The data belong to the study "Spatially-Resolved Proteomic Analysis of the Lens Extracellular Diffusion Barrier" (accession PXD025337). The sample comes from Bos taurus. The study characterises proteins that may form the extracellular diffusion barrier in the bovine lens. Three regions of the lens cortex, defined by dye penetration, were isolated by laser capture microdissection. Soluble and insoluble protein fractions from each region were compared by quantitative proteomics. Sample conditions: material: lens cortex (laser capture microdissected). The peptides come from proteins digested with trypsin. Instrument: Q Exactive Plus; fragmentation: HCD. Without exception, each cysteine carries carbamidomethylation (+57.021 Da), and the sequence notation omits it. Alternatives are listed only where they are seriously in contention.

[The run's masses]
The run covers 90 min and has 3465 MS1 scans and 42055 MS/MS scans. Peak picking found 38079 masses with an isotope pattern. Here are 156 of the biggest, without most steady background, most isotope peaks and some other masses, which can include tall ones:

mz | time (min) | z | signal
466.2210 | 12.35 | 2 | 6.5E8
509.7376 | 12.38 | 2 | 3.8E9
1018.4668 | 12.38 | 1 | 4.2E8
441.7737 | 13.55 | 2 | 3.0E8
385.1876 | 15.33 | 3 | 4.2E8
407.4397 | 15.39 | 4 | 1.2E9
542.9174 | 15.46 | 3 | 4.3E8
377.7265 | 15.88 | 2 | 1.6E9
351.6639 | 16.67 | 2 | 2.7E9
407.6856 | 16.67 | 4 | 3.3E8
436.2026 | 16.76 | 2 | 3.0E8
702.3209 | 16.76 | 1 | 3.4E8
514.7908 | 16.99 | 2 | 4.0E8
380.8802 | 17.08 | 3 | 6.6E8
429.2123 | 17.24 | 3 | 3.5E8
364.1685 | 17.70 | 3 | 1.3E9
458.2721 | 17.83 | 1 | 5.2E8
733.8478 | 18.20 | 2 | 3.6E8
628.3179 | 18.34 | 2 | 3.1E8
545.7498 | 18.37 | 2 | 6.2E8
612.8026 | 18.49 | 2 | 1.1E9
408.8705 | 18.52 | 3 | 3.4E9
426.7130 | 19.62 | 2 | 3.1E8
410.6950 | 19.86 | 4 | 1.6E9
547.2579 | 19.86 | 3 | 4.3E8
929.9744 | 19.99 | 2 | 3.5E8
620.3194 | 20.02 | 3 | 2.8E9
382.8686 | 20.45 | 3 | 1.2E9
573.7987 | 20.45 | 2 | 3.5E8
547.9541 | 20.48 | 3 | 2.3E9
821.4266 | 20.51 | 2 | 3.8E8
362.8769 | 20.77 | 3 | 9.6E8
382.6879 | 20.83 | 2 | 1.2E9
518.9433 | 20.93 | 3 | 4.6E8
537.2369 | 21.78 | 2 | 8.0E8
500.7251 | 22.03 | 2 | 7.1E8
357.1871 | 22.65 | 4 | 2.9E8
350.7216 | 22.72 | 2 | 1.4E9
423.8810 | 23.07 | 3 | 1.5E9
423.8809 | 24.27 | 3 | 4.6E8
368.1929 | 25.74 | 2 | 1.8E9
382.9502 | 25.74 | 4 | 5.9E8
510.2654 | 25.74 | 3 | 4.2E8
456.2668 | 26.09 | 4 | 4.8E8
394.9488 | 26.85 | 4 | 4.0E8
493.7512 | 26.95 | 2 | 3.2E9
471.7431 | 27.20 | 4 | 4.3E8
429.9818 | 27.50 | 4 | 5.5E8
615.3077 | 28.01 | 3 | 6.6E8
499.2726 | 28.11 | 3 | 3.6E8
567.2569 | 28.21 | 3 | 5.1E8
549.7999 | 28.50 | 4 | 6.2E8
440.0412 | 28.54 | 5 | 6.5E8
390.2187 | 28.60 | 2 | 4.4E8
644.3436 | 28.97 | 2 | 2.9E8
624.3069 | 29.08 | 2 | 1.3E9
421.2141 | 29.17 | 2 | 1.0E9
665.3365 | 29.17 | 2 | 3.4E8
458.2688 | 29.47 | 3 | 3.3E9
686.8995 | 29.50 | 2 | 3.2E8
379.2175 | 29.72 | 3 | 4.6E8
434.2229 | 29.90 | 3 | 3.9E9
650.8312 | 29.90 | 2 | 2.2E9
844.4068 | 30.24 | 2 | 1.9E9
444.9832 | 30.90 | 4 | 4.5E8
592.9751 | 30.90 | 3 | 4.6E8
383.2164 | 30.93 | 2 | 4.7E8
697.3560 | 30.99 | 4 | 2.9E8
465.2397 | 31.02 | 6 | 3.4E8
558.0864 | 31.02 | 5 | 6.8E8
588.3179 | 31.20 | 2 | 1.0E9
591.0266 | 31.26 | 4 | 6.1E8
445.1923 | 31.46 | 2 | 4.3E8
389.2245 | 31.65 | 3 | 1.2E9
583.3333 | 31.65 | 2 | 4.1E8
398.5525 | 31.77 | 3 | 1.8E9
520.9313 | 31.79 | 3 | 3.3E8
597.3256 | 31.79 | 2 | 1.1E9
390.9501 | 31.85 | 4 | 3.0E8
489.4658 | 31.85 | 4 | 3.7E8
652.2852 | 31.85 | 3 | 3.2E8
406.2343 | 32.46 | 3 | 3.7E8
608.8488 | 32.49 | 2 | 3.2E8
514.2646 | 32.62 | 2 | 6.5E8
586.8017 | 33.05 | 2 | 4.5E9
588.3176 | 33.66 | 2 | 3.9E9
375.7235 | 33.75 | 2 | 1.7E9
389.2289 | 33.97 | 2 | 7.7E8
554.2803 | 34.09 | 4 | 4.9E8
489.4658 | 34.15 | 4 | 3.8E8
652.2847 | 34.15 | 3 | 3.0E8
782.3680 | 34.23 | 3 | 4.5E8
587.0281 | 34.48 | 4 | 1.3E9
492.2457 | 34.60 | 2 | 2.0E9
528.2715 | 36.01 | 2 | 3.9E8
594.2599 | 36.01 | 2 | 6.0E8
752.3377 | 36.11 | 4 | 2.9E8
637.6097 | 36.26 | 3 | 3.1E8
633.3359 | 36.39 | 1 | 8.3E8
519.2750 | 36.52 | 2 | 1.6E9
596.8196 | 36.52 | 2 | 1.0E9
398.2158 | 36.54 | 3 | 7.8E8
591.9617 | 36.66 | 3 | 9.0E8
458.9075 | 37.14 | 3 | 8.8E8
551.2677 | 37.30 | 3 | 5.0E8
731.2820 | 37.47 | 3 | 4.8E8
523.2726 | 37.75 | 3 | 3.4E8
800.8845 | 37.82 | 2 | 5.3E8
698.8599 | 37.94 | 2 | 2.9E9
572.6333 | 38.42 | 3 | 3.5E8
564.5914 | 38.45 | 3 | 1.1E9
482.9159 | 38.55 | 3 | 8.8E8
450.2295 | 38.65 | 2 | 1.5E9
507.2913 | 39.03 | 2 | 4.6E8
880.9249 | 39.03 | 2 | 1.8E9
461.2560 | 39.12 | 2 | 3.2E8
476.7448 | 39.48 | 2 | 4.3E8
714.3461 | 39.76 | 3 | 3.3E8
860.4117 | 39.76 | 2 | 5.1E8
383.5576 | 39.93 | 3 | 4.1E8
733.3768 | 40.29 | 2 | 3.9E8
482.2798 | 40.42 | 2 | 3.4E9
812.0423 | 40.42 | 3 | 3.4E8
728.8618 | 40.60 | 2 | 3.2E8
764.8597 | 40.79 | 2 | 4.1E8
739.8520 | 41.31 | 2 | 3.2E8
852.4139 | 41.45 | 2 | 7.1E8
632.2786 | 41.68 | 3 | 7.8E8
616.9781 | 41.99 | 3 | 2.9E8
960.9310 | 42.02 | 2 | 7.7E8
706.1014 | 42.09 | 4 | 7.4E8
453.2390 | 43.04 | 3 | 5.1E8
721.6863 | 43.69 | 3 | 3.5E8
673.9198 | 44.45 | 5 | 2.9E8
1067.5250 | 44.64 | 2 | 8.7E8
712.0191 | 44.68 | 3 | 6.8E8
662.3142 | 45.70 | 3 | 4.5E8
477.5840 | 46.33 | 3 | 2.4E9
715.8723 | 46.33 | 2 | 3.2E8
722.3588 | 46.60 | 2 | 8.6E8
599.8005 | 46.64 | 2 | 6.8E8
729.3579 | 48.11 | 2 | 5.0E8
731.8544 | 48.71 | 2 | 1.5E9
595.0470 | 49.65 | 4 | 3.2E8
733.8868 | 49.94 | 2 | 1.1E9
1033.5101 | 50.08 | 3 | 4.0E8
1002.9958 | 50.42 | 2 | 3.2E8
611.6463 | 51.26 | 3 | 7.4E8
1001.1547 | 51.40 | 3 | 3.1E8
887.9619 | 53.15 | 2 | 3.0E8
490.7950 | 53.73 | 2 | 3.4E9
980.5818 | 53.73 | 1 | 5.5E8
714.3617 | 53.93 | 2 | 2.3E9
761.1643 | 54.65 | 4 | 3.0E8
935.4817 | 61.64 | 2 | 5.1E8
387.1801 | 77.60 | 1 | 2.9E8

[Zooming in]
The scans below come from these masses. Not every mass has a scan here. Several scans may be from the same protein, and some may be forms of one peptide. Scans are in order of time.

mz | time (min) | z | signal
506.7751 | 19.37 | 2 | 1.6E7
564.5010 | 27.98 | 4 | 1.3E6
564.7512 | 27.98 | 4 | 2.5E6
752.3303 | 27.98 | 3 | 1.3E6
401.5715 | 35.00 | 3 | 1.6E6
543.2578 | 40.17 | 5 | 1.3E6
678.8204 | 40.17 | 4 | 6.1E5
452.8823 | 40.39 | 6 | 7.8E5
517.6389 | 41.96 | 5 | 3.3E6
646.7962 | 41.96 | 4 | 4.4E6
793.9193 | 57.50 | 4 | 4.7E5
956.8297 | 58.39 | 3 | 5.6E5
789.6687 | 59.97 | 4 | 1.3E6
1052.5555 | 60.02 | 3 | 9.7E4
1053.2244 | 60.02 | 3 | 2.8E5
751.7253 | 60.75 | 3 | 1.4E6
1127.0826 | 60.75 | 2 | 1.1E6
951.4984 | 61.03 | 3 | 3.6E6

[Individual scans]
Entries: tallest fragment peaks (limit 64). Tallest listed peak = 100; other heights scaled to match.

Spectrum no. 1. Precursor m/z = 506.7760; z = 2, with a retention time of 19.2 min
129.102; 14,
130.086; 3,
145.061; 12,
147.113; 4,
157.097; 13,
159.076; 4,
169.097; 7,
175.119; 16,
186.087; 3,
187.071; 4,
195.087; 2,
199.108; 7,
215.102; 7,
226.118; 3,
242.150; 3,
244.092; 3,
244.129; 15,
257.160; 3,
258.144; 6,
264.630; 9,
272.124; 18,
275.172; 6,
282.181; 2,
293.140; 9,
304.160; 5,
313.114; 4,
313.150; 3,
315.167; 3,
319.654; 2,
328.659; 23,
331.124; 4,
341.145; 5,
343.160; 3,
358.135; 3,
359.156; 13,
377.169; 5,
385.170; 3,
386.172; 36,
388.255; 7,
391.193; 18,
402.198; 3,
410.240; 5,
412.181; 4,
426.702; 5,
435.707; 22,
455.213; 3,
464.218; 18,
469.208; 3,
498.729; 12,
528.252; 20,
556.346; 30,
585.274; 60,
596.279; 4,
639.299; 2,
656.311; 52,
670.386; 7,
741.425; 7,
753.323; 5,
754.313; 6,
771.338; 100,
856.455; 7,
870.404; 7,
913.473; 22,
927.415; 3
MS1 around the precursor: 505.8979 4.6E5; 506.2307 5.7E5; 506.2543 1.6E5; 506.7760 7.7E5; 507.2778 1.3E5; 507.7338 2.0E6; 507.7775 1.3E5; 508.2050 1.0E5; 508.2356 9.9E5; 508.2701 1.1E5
Best candidate: VGDANPALQK
Assignment confidence: 99%
Peak labels: a2 129.102; y1-NH3 130.086; y1 147.113; b2 157.097; GDA internal 244.092; a3 244.129; y2-H2O 257.160; y2-NH3 258.144; b3 272.124; y2 275.172; PAL internal 282.181; a4 315.167; b4 343.160; GDAN internal 358.135; y3 388.255; PALQ internal 410.240; y5 556.346; y6 670.386; y7 741.425; y8 856.455; y9 913.473

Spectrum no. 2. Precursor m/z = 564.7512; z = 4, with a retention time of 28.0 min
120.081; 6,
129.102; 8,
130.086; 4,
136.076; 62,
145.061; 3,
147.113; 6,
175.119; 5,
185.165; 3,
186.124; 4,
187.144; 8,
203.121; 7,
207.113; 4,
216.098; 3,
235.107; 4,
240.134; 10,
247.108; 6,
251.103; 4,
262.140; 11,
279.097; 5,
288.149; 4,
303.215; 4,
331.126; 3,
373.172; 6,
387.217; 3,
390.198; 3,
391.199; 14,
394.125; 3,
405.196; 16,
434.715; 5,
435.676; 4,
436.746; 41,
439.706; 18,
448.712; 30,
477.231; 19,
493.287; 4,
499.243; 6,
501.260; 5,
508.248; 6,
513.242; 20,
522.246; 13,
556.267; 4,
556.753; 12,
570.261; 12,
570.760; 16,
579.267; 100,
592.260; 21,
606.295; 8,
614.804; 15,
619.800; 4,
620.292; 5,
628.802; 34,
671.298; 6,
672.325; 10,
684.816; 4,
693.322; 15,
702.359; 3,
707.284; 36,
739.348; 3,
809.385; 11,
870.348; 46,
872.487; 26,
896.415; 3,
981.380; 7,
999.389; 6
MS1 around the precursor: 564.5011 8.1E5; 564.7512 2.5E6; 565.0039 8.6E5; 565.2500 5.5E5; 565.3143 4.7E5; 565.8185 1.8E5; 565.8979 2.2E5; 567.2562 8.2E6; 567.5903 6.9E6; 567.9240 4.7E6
Best candidate: RMVNNGHSFNVEYDDSQDK with an M+1 precursor
Assignment confidence: 99%
Peak labels: imm. F 120.081; y1-H2O 129.102; y1-NH3 130.086; imm. Y 136.076; y1 147.113; SF-CO internal 207.113; SQ internal 216.098; SF internal 235.107; YD-CO internal 251.103; y2 262.140; YD internal 279.097; b2 288.149; DSQ internal 331.126; y3-NH3 373.172; b3 387.217; y3 390.198; YDD internal 394.125; b7²⁺ 405.196; y7²⁺ 435.676; b8-H2O²⁺ 439.706; b8²⁺ 448.712; y4 477.231; b4 501.260; b9-H2O²⁺ 513.242; b9²⁺ 522.246; b10-H2O²⁺ 570.261; b10-NH3²⁺ 570.760; b10²⁺ 579.267; y5 592.260; b11-H2O²⁺ 619.800; b11-NH3²⁺ 620.292; b11²⁺ 628.802; b6 672.325; b12-NH3²⁺ 684.816; b12²⁺ 693.322; y6 707.284; b7 809.385; y7 870.348; b8 896.415; y8-H2O 981.380; y8 999.389

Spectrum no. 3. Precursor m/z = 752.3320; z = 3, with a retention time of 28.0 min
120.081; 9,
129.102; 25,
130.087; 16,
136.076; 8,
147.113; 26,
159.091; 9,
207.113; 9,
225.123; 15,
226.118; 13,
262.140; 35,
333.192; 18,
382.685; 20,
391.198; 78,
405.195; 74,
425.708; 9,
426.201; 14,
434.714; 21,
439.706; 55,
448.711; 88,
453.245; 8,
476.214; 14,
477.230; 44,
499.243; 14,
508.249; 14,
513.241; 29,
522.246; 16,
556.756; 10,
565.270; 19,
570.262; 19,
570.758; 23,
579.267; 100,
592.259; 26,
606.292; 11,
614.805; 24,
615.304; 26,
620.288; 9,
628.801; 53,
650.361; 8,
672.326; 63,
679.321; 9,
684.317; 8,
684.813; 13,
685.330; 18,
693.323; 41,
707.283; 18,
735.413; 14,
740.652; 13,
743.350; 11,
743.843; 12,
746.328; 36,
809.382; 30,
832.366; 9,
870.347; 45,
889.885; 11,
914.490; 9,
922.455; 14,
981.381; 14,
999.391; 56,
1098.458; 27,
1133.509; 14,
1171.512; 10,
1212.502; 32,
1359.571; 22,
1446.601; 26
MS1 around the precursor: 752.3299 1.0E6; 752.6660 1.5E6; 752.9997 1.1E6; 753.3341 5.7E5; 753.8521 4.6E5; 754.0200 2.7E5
Best candidate: RMVNNGHSFNVEYDDSQDK
Assignment confidence: 99%
Peak labels: imm. F 120.081; y1-H2O 129.102; y1-NH3 130.087; imm. Y 136.076; y1 147.113; y2 262.140; b7²⁺ 405.195; b8-H2O²⁺ 439.706; b8²⁺ 448.711; y4 477.230; b9-H2O²⁺ 513.241; b9²⁺ 522.246; b10-H2O²⁺ 570.262; b10-NH3²⁺ 570.758; b10²⁺ 579.267; y5 592.259; b5 615.304; b11-NH3²⁺ 620.288; b11²⁺ 628.801; b6 672.326; b12-H2O²⁺ 684.317; b12-NH3²⁺ 684.813; b12²⁺ 693.323; y6 707.283; precursor-H2O³⁺ 746.328; b7 809.382; b14²⁺ 832.366; y7 870.347; b15²⁺ 889.885; y8-H2O 981.381; y8 999.391; y9 1098.458; y10 1212.502; y11 1359.571; y12 1446.601

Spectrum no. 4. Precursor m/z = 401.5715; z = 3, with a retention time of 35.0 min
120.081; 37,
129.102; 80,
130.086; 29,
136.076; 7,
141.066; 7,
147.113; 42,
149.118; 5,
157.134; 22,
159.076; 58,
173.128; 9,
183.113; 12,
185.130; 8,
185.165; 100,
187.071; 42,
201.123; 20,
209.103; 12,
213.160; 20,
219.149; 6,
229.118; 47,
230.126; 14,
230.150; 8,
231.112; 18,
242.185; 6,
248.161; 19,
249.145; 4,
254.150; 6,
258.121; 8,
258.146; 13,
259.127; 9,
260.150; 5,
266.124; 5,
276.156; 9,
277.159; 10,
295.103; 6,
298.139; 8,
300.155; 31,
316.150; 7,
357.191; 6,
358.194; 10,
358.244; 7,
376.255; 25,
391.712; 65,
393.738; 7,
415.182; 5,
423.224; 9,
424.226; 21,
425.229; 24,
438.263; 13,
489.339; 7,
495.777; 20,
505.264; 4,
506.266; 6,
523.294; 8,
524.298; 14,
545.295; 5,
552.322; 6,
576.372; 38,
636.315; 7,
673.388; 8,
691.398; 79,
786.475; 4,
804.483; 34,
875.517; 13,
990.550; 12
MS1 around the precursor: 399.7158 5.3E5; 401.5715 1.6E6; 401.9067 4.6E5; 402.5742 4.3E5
Best candidate: VLDALDSIKTK
Assignment confidence: 99%
Peak labels: y1-H2O 129.102; y1-NH3 130.086; y1 147.113; AL-CO internal 157.134; DA-CO internal 159.076; SI-CO internal 173.128; SI-H2O internal 183.113; AL internal 185.130; a2 185.165; DA internal 187.071; SI internal 201.123; b2 213.160; LD internal 229.118; y2-H2O 230.150; IK internal 242.185; y2 248.161; LDS-H2O internal 298.139; LDA internal 300.155; LDS internal 316.150; y3-H2O 358.244; y3 376.255; y7-H2O²⁺ 393.738; DALD internal 415.182; y8²⁺ 438.263; y4 489.339; y9²⁺ 495.777; y10²⁺ 552.322; y5 576.372; y6-H2O 673.388; y6 691.398; y7-H2O 786.475; y7 804.483; y8 875.517; y9 990.550

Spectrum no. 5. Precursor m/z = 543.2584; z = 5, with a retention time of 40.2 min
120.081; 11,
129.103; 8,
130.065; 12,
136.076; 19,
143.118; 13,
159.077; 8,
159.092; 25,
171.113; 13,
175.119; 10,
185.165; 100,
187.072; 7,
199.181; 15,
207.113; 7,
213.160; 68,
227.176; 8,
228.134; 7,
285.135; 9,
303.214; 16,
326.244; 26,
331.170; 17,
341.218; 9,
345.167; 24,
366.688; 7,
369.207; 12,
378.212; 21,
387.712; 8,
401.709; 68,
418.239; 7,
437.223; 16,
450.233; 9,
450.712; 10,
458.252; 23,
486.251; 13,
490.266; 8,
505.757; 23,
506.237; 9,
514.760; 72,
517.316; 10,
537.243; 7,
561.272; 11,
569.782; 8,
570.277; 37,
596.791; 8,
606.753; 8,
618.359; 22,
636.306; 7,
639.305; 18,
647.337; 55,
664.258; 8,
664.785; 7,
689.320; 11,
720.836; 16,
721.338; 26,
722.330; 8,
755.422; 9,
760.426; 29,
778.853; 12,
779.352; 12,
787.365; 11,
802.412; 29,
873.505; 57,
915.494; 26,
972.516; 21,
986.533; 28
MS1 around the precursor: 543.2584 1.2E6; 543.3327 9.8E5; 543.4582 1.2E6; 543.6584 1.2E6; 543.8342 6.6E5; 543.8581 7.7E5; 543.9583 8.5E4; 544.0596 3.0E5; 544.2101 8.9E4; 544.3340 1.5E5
Best candidate: LVQFHFHWGSSDDQGSEHTVDRK
Assignment confidence: 99%
Peak labels: imm. F 120.081; y1-H2O 129.103; imm. W 159.092; a2 185.165; b2 213.160; VQ internal 228.134; FH internal 285.135; y2 303.214; b3 341.218; y6-H2O²⁺ 369.207; y6²⁺ 378.212; y3 418.239; y8²⁺ 486.251; y9-H2O²⁺ 505.757; y9²⁺ 514.760; y4 517.316; y10-H2O²⁺ 569.782; y10-NH3²⁺ 570.277; y5 618.359; y11²⁺ 636.306; b12²⁺ 721.338; y6 755.422; b13²⁺ 778.853; b13²⁺ isotope 779.352

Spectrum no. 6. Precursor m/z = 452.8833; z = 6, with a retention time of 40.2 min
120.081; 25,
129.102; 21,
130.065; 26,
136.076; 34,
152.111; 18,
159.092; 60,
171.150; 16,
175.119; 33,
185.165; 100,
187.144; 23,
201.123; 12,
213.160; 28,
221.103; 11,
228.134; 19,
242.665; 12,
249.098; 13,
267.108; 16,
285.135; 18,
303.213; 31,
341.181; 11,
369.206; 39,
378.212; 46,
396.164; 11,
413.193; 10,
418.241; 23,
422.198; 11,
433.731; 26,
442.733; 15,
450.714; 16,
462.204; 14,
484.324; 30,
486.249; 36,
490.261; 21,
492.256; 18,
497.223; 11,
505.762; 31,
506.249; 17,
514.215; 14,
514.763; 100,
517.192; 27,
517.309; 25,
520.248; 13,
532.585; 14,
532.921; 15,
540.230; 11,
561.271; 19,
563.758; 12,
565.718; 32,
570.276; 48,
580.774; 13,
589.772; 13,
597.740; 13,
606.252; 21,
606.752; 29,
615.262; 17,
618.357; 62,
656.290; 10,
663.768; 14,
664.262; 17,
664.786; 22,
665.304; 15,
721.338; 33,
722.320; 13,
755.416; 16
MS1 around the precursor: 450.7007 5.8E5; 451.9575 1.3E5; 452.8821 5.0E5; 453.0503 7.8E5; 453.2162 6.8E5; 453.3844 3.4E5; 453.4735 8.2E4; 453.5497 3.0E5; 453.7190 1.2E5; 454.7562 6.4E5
Same neutral mass as scan 5, at another charge and at about the same time. The peaks in common include that scan's y2, y3, y4, y5, y6, y6²⁺, y8²⁺ and y9²⁺.
Best candidate: LVQFHFHWGSSDDQGSEHTVDRK
Assignment confidence: 90%
Peak labels: imm. F 120.081; y1-H2O 129.102; y2²⁺ 152.111; imm. W 159.092; a2 185.165; TV internal 201.123; b2 213.160; VQ internal 228.134; EH-H2O internal 249.098; EH internal 267.108; FH internal 285.135; y2 303.213; y6-H2O²⁺ 369.206; y6²⁺ 378.212; QFH internal 413.193; y3 418.241; y7-H2O²⁺ 433.731; y7²⁺ 442.733; y8²⁺ 486.249; y9-NH3²⁺ 506.249; y9²⁺ 514.763; y4 517.309; y10-NH3²⁺ 570.276; y5 618.357; b12²⁺ 721.338; y6 755.416

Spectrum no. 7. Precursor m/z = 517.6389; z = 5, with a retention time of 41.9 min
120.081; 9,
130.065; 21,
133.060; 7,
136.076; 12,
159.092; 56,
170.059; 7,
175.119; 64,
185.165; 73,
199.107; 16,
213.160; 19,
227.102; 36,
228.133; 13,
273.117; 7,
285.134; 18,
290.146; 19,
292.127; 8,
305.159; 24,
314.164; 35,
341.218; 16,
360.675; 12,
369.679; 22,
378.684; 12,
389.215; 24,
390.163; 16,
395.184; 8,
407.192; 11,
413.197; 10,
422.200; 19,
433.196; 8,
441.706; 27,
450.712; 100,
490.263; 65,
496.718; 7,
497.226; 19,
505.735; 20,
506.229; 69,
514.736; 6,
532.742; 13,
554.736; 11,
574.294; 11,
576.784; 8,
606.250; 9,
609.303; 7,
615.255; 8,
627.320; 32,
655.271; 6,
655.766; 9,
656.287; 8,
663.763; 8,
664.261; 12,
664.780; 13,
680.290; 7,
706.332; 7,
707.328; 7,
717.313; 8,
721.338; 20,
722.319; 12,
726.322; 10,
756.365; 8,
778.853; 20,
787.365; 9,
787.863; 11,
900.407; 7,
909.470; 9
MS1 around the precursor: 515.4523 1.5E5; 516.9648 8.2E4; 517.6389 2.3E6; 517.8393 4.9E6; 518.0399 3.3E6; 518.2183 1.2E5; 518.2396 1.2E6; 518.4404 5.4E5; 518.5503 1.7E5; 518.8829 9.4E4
Against scan 5, the neutral mass is about 128.10 Da lighter. Shared peaks include scan 5's b2, b3, b12²⁺ and b13²⁺. Moved by the same mass: scan 5's y2 to 175.119 (y1 here), y3 to 290.146 (y2 here), y4 to 389.215 (y3 here), y5 to 490.263 (y4 here), y6 to 627.320 (y5 here).
Best candidate: LVQFHFHWGSSDDQGSEHTVDR
Assignment confidence: 99%
Peak labels: imm. F 120.081; imm. W 159.092; y1 175.119; a2 185.165; b2 213.160; VQ internal 228.133; y2-NH3 273.117; FH internal 285.134; y2 290.146; y5-H2O²⁺ 305.159; y5²⁺ 314.164; b3 341.218; y6-H2O²⁺ 369.679; y6²⁺ 378.684; y3 389.215; y7-H2O²⁺ 413.197; y7²⁺ 422.200; y8-H2O²⁺ 441.706; y8²⁺ 450.712; y4 490.263; y9-H2O²⁺ 505.735; y9-NH3²⁺ 506.229; y9²⁺ 514.736; b9²⁺ 576.784; y5-H2O 609.303; y5 627.320; y12-NH3²⁺ 664.780; b12²⁺ 721.338; y6 756.365; b13²⁺ 778.853; y8 900.407; b7 909.470

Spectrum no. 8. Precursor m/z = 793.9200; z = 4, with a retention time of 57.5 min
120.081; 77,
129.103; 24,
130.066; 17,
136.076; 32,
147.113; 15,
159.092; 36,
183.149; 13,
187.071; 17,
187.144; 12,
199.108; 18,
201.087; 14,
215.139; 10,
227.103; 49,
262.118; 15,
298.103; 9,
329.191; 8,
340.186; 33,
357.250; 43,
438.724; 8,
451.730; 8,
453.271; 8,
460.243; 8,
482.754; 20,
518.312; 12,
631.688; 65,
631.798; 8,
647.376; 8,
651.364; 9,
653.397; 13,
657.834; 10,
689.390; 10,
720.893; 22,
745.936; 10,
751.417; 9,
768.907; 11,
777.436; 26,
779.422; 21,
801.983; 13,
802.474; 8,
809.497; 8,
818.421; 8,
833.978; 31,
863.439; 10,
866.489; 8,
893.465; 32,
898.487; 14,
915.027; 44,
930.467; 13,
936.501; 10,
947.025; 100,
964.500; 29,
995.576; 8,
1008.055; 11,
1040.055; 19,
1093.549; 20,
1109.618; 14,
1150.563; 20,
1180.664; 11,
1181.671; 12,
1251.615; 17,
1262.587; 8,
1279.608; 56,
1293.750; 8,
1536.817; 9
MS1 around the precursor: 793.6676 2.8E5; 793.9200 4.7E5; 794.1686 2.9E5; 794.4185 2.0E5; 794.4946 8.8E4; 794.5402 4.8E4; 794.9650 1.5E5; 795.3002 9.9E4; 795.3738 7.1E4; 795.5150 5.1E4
Best candidate: FRTLNFNAEGEPELLM[+15.9949]LANWRPAQPLK with an M+1 precursor
Assignment confidence: 99%
Peak labels: imm. F 120.081; y1-H2O 129.103; y1 147.113; imm. W 159.092; EG internal 187.071; TL-CO internal 187.144; EP-CO internal 199.108; AE internal 201.087; TL internal 215.139; EP internal 227.103; NF internal 262.118; PEL internal 340.186; y3 357.250; b7-NH3²⁺ 438.724; PELL internal 453.271; b8²⁺ 482.754; b4 518.312; y16³⁺ 631.688; b11-NH3²⁺ 631.798; y11²⁺ 647.376; y6 653.397; y12²⁺ 720.893; y13²⁺ 777.436; b6 779.422; y14-CH4SO²⁺ 801.983; y7 809.497; y14²⁺ 833.978; b7 893.465; y16-CH4SO²⁺ 915.027; a8 936.501; y16²⁺ 947.025; b8 964.500; y8 995.576; y18-CH4SO²⁺ 1008.055; y18²⁺ 1040.055; b9 1093.549; y9 1109.618; b10 1150.563; y10 1180.664; y10 isotope 1181.671; b21-NH3²⁺ 1251.615; b11-NH3 1262.587; b11 1279.608; y11 1293.750

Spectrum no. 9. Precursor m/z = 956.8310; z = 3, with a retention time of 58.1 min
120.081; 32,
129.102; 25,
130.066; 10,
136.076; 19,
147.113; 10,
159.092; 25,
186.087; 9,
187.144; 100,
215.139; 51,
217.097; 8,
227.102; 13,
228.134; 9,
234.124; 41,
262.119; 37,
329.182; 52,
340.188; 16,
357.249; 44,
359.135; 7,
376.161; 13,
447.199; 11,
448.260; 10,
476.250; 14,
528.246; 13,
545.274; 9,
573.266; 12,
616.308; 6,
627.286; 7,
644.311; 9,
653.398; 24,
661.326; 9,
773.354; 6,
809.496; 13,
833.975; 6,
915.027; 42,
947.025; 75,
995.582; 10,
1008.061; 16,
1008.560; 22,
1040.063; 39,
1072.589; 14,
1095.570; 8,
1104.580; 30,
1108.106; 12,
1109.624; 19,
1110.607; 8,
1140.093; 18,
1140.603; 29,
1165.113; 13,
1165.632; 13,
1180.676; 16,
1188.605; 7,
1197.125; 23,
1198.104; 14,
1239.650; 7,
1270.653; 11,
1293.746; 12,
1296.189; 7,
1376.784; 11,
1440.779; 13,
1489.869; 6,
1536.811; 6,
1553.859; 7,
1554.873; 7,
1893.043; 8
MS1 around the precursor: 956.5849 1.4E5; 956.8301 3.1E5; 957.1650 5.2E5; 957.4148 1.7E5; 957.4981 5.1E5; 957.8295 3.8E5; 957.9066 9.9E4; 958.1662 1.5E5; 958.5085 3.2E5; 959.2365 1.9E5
Best candidate: TLNFNAEGEPELLM[+15.9949]LANWRPAQPLK
Assignment confidence: 99%
Peak labels: imm. F 120.081; y1-H2O 129.102; y1 147.113; imm. W 159.092; NA internal 186.087; a2 187.144; b2 215.139; EP internal 227.102; LN internal 228.134; NF-CO internal 234.124; NF internal 262.119; b3 329.182; PEL internal 340.188; y3 357.249; NFN internal 376.161; NFNA internal 447.199; b4 476.250; b5-NH3 573.266; b6-NH3 644.311; y6 653.398; b6 661.326; b7-NH3 773.354; y7 809.496; y14²⁺ 833.975; y16-CH4SO²⁺ 915.027; y16²⁺ 947.025; y8 995.582; y18-CH4SO²⁺ 1008.061; y18-CH4SO²⁺ isotope 1008.560; y18²⁺ 1040.063; y19-H2O²⁺ 1095.570; y19²⁺ 1104.580; y9 1109.624; y20²⁺ 1140.093; y20²⁺ isotope 1140.603; y21-CH4SO²⁺ 1165.113; y21-NH3²⁺ 1188.605; y21²⁺ 1197.125; y22²⁺ 1270.653; y11 1293.746; y12-CH4SO 1376.784; y12 1440.779; y13-CH4SO 1489.869; y13 1553.859; y13 isotope 1554.873; y16 1893.043

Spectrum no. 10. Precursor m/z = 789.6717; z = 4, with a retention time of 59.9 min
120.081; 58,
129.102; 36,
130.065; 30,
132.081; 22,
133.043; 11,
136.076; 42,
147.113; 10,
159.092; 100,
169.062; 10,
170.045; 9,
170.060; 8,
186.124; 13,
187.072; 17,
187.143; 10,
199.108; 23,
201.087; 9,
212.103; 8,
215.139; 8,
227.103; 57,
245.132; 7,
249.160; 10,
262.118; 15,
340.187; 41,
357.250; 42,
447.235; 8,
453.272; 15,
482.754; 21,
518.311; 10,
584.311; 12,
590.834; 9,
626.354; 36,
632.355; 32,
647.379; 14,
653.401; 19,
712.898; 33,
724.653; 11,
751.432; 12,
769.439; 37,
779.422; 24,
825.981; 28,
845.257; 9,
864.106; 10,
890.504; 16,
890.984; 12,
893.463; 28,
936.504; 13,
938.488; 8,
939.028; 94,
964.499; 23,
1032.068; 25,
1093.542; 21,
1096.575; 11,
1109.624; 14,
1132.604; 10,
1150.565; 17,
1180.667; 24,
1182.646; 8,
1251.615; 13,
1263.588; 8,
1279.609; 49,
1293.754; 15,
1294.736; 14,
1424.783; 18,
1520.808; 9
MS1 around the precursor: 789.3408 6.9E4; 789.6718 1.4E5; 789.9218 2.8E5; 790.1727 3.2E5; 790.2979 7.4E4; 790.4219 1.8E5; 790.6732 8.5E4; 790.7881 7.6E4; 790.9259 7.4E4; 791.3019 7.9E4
Compared with scan 9, the neutral mass is about 287.19 Da heavier. Shared peaks include scan 9's y1, y3, y6, y9 and y11.
Best candidate: FRTLNFNAEGEPELLMLANWRPAQPLK
Assignment confidence: 99%
Peak labels: imm. F 120.081; y1-H2O 129.102; y1 147.113; imm. W 159.092; EG-H2O internal 169.062; EG internal 187.072; TL-CO internal 187.143; EP-CO internal 199.108; AE internal 201.087; TL internal 215.139; EP internal 227.103; LM internal 245.132; NF internal 262.118; PEL internal 340.187; y3 357.250; b7²⁺ 447.235; PELL internal 453.272; b8²⁺ 482.754; b4 518.311; PELLM internal 584.311; y10²⁺ 590.834; y16³⁺ 626.354; b5 632.355; y11²⁺ 647.379; y6 653.401; y12²⁺ 712.898; a6 751.432; y13²⁺ 769.439; b6 779.422; y14²⁺ 825.981; y15²⁺ 890.504; b7 893.463; a8 936.504; y16²⁺ 939.028; b8 964.499; y18²⁺ 1032.068; b9 1093.542; y19²⁺ 1096.575; y9 1109.624; b10 1150.565; y10 1180.667; a11 1251.615; b11 1279.609; y11 1293.754; y12 1424.783

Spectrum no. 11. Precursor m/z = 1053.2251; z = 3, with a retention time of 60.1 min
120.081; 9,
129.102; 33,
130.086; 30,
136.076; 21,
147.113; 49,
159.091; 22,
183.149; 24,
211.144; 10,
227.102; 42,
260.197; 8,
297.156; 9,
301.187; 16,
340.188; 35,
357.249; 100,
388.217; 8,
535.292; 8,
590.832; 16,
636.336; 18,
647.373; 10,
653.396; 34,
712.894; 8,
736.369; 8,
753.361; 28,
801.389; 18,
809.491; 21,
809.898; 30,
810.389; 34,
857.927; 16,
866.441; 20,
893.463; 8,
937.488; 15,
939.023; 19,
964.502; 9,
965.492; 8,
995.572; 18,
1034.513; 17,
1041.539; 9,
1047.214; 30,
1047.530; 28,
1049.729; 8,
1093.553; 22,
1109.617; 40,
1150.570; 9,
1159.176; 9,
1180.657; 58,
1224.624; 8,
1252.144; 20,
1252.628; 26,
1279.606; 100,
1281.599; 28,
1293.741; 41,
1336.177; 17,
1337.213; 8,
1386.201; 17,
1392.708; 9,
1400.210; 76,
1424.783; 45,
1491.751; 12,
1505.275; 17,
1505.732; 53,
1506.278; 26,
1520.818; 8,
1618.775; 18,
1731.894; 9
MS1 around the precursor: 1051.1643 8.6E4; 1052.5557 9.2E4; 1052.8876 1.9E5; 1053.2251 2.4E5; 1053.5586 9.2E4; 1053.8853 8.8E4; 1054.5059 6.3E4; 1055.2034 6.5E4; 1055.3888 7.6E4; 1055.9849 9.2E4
Best candidate: FRTLNFNAEGEPELLMLANWRPAQPLK with an M+2 precursor
Assignment confidence: 99%
Peak labels: imm. F 120.081; y1-H2O 129.102; y1-NH3 130.086; y1 147.113; imm. W 159.091; PL-CO internal 183.149; PL internal 211.144; EP internal 227.102; y2 260.197; PAQ internal 297.156; PEL internal 340.188; y3 357.249; y10²⁺ 590.832; y11²⁺ 647.373; y6 653.396; y12²⁺ 712.894; b13²⁺ 753.361; b14-NH3²⁺ 801.389; y7 809.491; b14²⁺ 809.898; b15-NH3²⁺ 857.927; b15²⁺ 866.441; b7 893.463; y16²⁺ 939.023; b8 964.502; y8 995.572; b9 1093.553; y9 1109.617; b10 1150.570; y10 1180.657; b21²⁺ 1252.144; b11 1279.606; y11 1293.741; b23²⁺ 1336.177; b24²⁺ 1400.210; y12 1424.783; b26²⁺ 1505.275; y13-NH3 1520.818; b14 1618.775; b15 1731.894

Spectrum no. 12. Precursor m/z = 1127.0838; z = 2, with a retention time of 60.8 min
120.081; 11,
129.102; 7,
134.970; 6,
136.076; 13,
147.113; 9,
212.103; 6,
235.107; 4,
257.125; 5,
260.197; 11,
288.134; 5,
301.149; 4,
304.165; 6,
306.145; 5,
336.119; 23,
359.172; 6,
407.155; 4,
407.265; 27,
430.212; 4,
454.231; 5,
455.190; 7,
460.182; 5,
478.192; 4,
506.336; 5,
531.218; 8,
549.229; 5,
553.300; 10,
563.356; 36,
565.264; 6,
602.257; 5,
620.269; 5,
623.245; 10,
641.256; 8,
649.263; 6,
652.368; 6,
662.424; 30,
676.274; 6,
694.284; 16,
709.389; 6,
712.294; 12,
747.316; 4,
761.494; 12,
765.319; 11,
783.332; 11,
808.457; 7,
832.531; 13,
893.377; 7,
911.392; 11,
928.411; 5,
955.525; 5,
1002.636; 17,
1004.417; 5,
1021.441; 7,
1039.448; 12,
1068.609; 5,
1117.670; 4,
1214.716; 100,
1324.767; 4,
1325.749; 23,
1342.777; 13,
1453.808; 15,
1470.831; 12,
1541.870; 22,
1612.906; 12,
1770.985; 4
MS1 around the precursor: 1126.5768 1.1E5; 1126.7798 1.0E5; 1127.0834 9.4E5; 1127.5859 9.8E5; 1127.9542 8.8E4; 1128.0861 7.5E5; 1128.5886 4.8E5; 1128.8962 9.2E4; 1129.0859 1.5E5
Best candidate: YGDFGTAAQQPDGLAVVGVFLK
Assignment confidence: 99%
Peak labels: imm. F 120.081; y1-H2O 129.102; imm. Y 136.076; y1 147.113; QQ internal 257.125; y2 260.197; FGT-H2O internal 288.134; GTAA internal 301.149; GVF internal 304.165; FGT internal 306.145; b3 336.119; y3 407.265; PDGLA internal 454.231; y4 506.336; PDGLAV internal 553.300; y5 563.356; b6-H2O 623.245; b6 641.256; y6 662.424; b7-H2O 694.284; b7 712.294; y7 761.494; b8-H2O 765.319; b8 783.332; y8 832.531; b9-H2O 893.377; b9 911.392; y10 1002.636; b10-H2O 1021.441; b10 1039.448; y11 1117.670; y12 1214.716; y13-H2O 1324.767; y13-NH3 1325.749; y13 1342.777; y14-NH3 1453.808; y14 1470.831; y15 1541.870; y16 1612.906; y18 1770.985

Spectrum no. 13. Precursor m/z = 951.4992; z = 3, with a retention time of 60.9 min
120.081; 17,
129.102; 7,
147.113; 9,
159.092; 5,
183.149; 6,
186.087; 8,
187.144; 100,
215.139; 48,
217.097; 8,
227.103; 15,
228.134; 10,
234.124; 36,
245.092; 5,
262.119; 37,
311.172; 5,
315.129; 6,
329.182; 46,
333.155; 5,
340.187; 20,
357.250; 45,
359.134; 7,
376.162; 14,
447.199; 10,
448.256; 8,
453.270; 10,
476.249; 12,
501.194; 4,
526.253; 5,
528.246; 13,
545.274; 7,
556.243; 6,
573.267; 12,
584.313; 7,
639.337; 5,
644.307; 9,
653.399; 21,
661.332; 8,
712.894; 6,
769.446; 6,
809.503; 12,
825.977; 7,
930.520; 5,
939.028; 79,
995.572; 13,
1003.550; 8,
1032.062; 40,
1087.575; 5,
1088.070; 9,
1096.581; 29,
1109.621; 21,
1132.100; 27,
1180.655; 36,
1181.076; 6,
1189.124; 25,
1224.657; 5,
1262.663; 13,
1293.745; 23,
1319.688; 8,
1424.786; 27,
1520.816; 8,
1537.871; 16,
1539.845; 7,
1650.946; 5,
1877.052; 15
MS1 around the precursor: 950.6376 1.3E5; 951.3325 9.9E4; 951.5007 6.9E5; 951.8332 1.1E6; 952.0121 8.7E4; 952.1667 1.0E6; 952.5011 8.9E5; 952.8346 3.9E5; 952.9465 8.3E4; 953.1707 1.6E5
Compared with scan 9, the neutral mass is about 16.00 Da lighter. Recurring here: that scan's b6, y1, y3, y6, y7, y8, y9 and y11. Moved by the same mass, divided by the ion's charge: scan 9's y12 to 1424.786, y13 to 1537.871, y14²⁺ to 825.977, y16 to 1877.052, y16²⁺ to 939.028.
Best candidate: TLNFNAEGEPELLMLANWRPAQPLK
Assignment confidence: 99%
Peak labels: imm. F 120.081; y1-H2O 129.102; y1 147.113; imm. W 159.092; NA internal 186.087; a2 187.144; b2 215.139; EP internal 227.103; LN internal 228.134; NF-CO internal 234.124; NF internal 262.119; b3-H2O 311.172; NAE internal 315.129; b3 329.182; FNA internal 333.155; PEL internal 340.187; y3 357.250; NFN internal 376.162; NFNA internal 447.199; a4 448.256; PELL internal 453.270; b4 476.249; b5-NH3 573.267; PELLM internal 584.313; b6-NH3 644.307; y6 653.399; b6 661.332; y12²⁺ 712.894; y13²⁺ 769.446; y7 809.503; y14²⁺ 825.977; y16-NH3²⁺ 930.520; y16²⁺ 939.028; y8 995.572; y17²⁺ 1003.550; y18²⁺ 1032.062; y19-H2O²⁺ 1087.575; y19-NH3²⁺ 1088.070; y19²⁺ 1096.581; y9 1109.621; y20²⁺ 1132.100; y10 1180.655; y21²⁺ 1189.124; y22²⁺ 1262.663; y11 1293.745; y23²⁺ 1319.688; y12 1424.786; y13 1537.871; y14 1650.946; y16 1877.052

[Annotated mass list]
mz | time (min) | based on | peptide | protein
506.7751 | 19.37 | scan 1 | VGDANPALQK | CA2
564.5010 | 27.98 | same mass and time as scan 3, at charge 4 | RMVNNGHSFNVEYDDSQDK | CA2
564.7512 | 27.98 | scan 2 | RMVNNGHSFNVEYDDSQDK with an M+1 precursor | CA2
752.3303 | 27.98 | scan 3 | RMVNNGHSFNVEYDDSQDK | CA2
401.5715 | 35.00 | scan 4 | VLDALDSIKTK | CA2
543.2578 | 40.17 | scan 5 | LVQFHFHWGSSDDQGSEHTVDRK | CA2
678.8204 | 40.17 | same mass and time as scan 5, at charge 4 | LVQFHFHWGSSDDQGSEHTVDRK | CA2
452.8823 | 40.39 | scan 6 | LVQFHFHWGSSDDQGSEHTVDRK | CA2
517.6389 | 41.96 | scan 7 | LVQFHFHWGSSDDQGSEHTVDR | CA2
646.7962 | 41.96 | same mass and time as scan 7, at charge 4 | LVQFHFHWGSSDDQGSEHTVDR | CA2
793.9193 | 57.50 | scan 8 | FRTLNFNAEGEPELLM[+15.9949]LANWRPAQPLK with an M+1 precursor | CA2
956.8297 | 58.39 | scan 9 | TLNFNAEGEPELLM[+15.9949]LANWRPAQPLK | CA2
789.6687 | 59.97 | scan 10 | FRTLNFNAEGEPELLMLANWRPAQPLK | CA2
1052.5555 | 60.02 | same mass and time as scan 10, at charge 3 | FRTLNFNAEGEPELLMLANWRPAQPLK | CA2
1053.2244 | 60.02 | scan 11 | FRTLNFNAEGEPELLMLANWRPAQPLK with an M+2 precursor | CA2
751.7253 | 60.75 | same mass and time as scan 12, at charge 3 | YGDFGTAAQQPDGLAVVGVFLK | CA2
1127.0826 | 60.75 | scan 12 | YGDFGTAAQQPDGLAVVGVFLK | CA2
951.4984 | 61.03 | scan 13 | TLNFNAEGEPELLMLANWRPAQPLK | CA2

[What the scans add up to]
- Scans 1, 2, 3, 4, 5, 6, 7, 8, 9, 10, 11, 12 and 13: 8 peptides of Carbonic anhydrase 2 (CA2, P00921). These scans cover residues 58-76, 90-112, 127-169 and 225-251 of its 260 residues.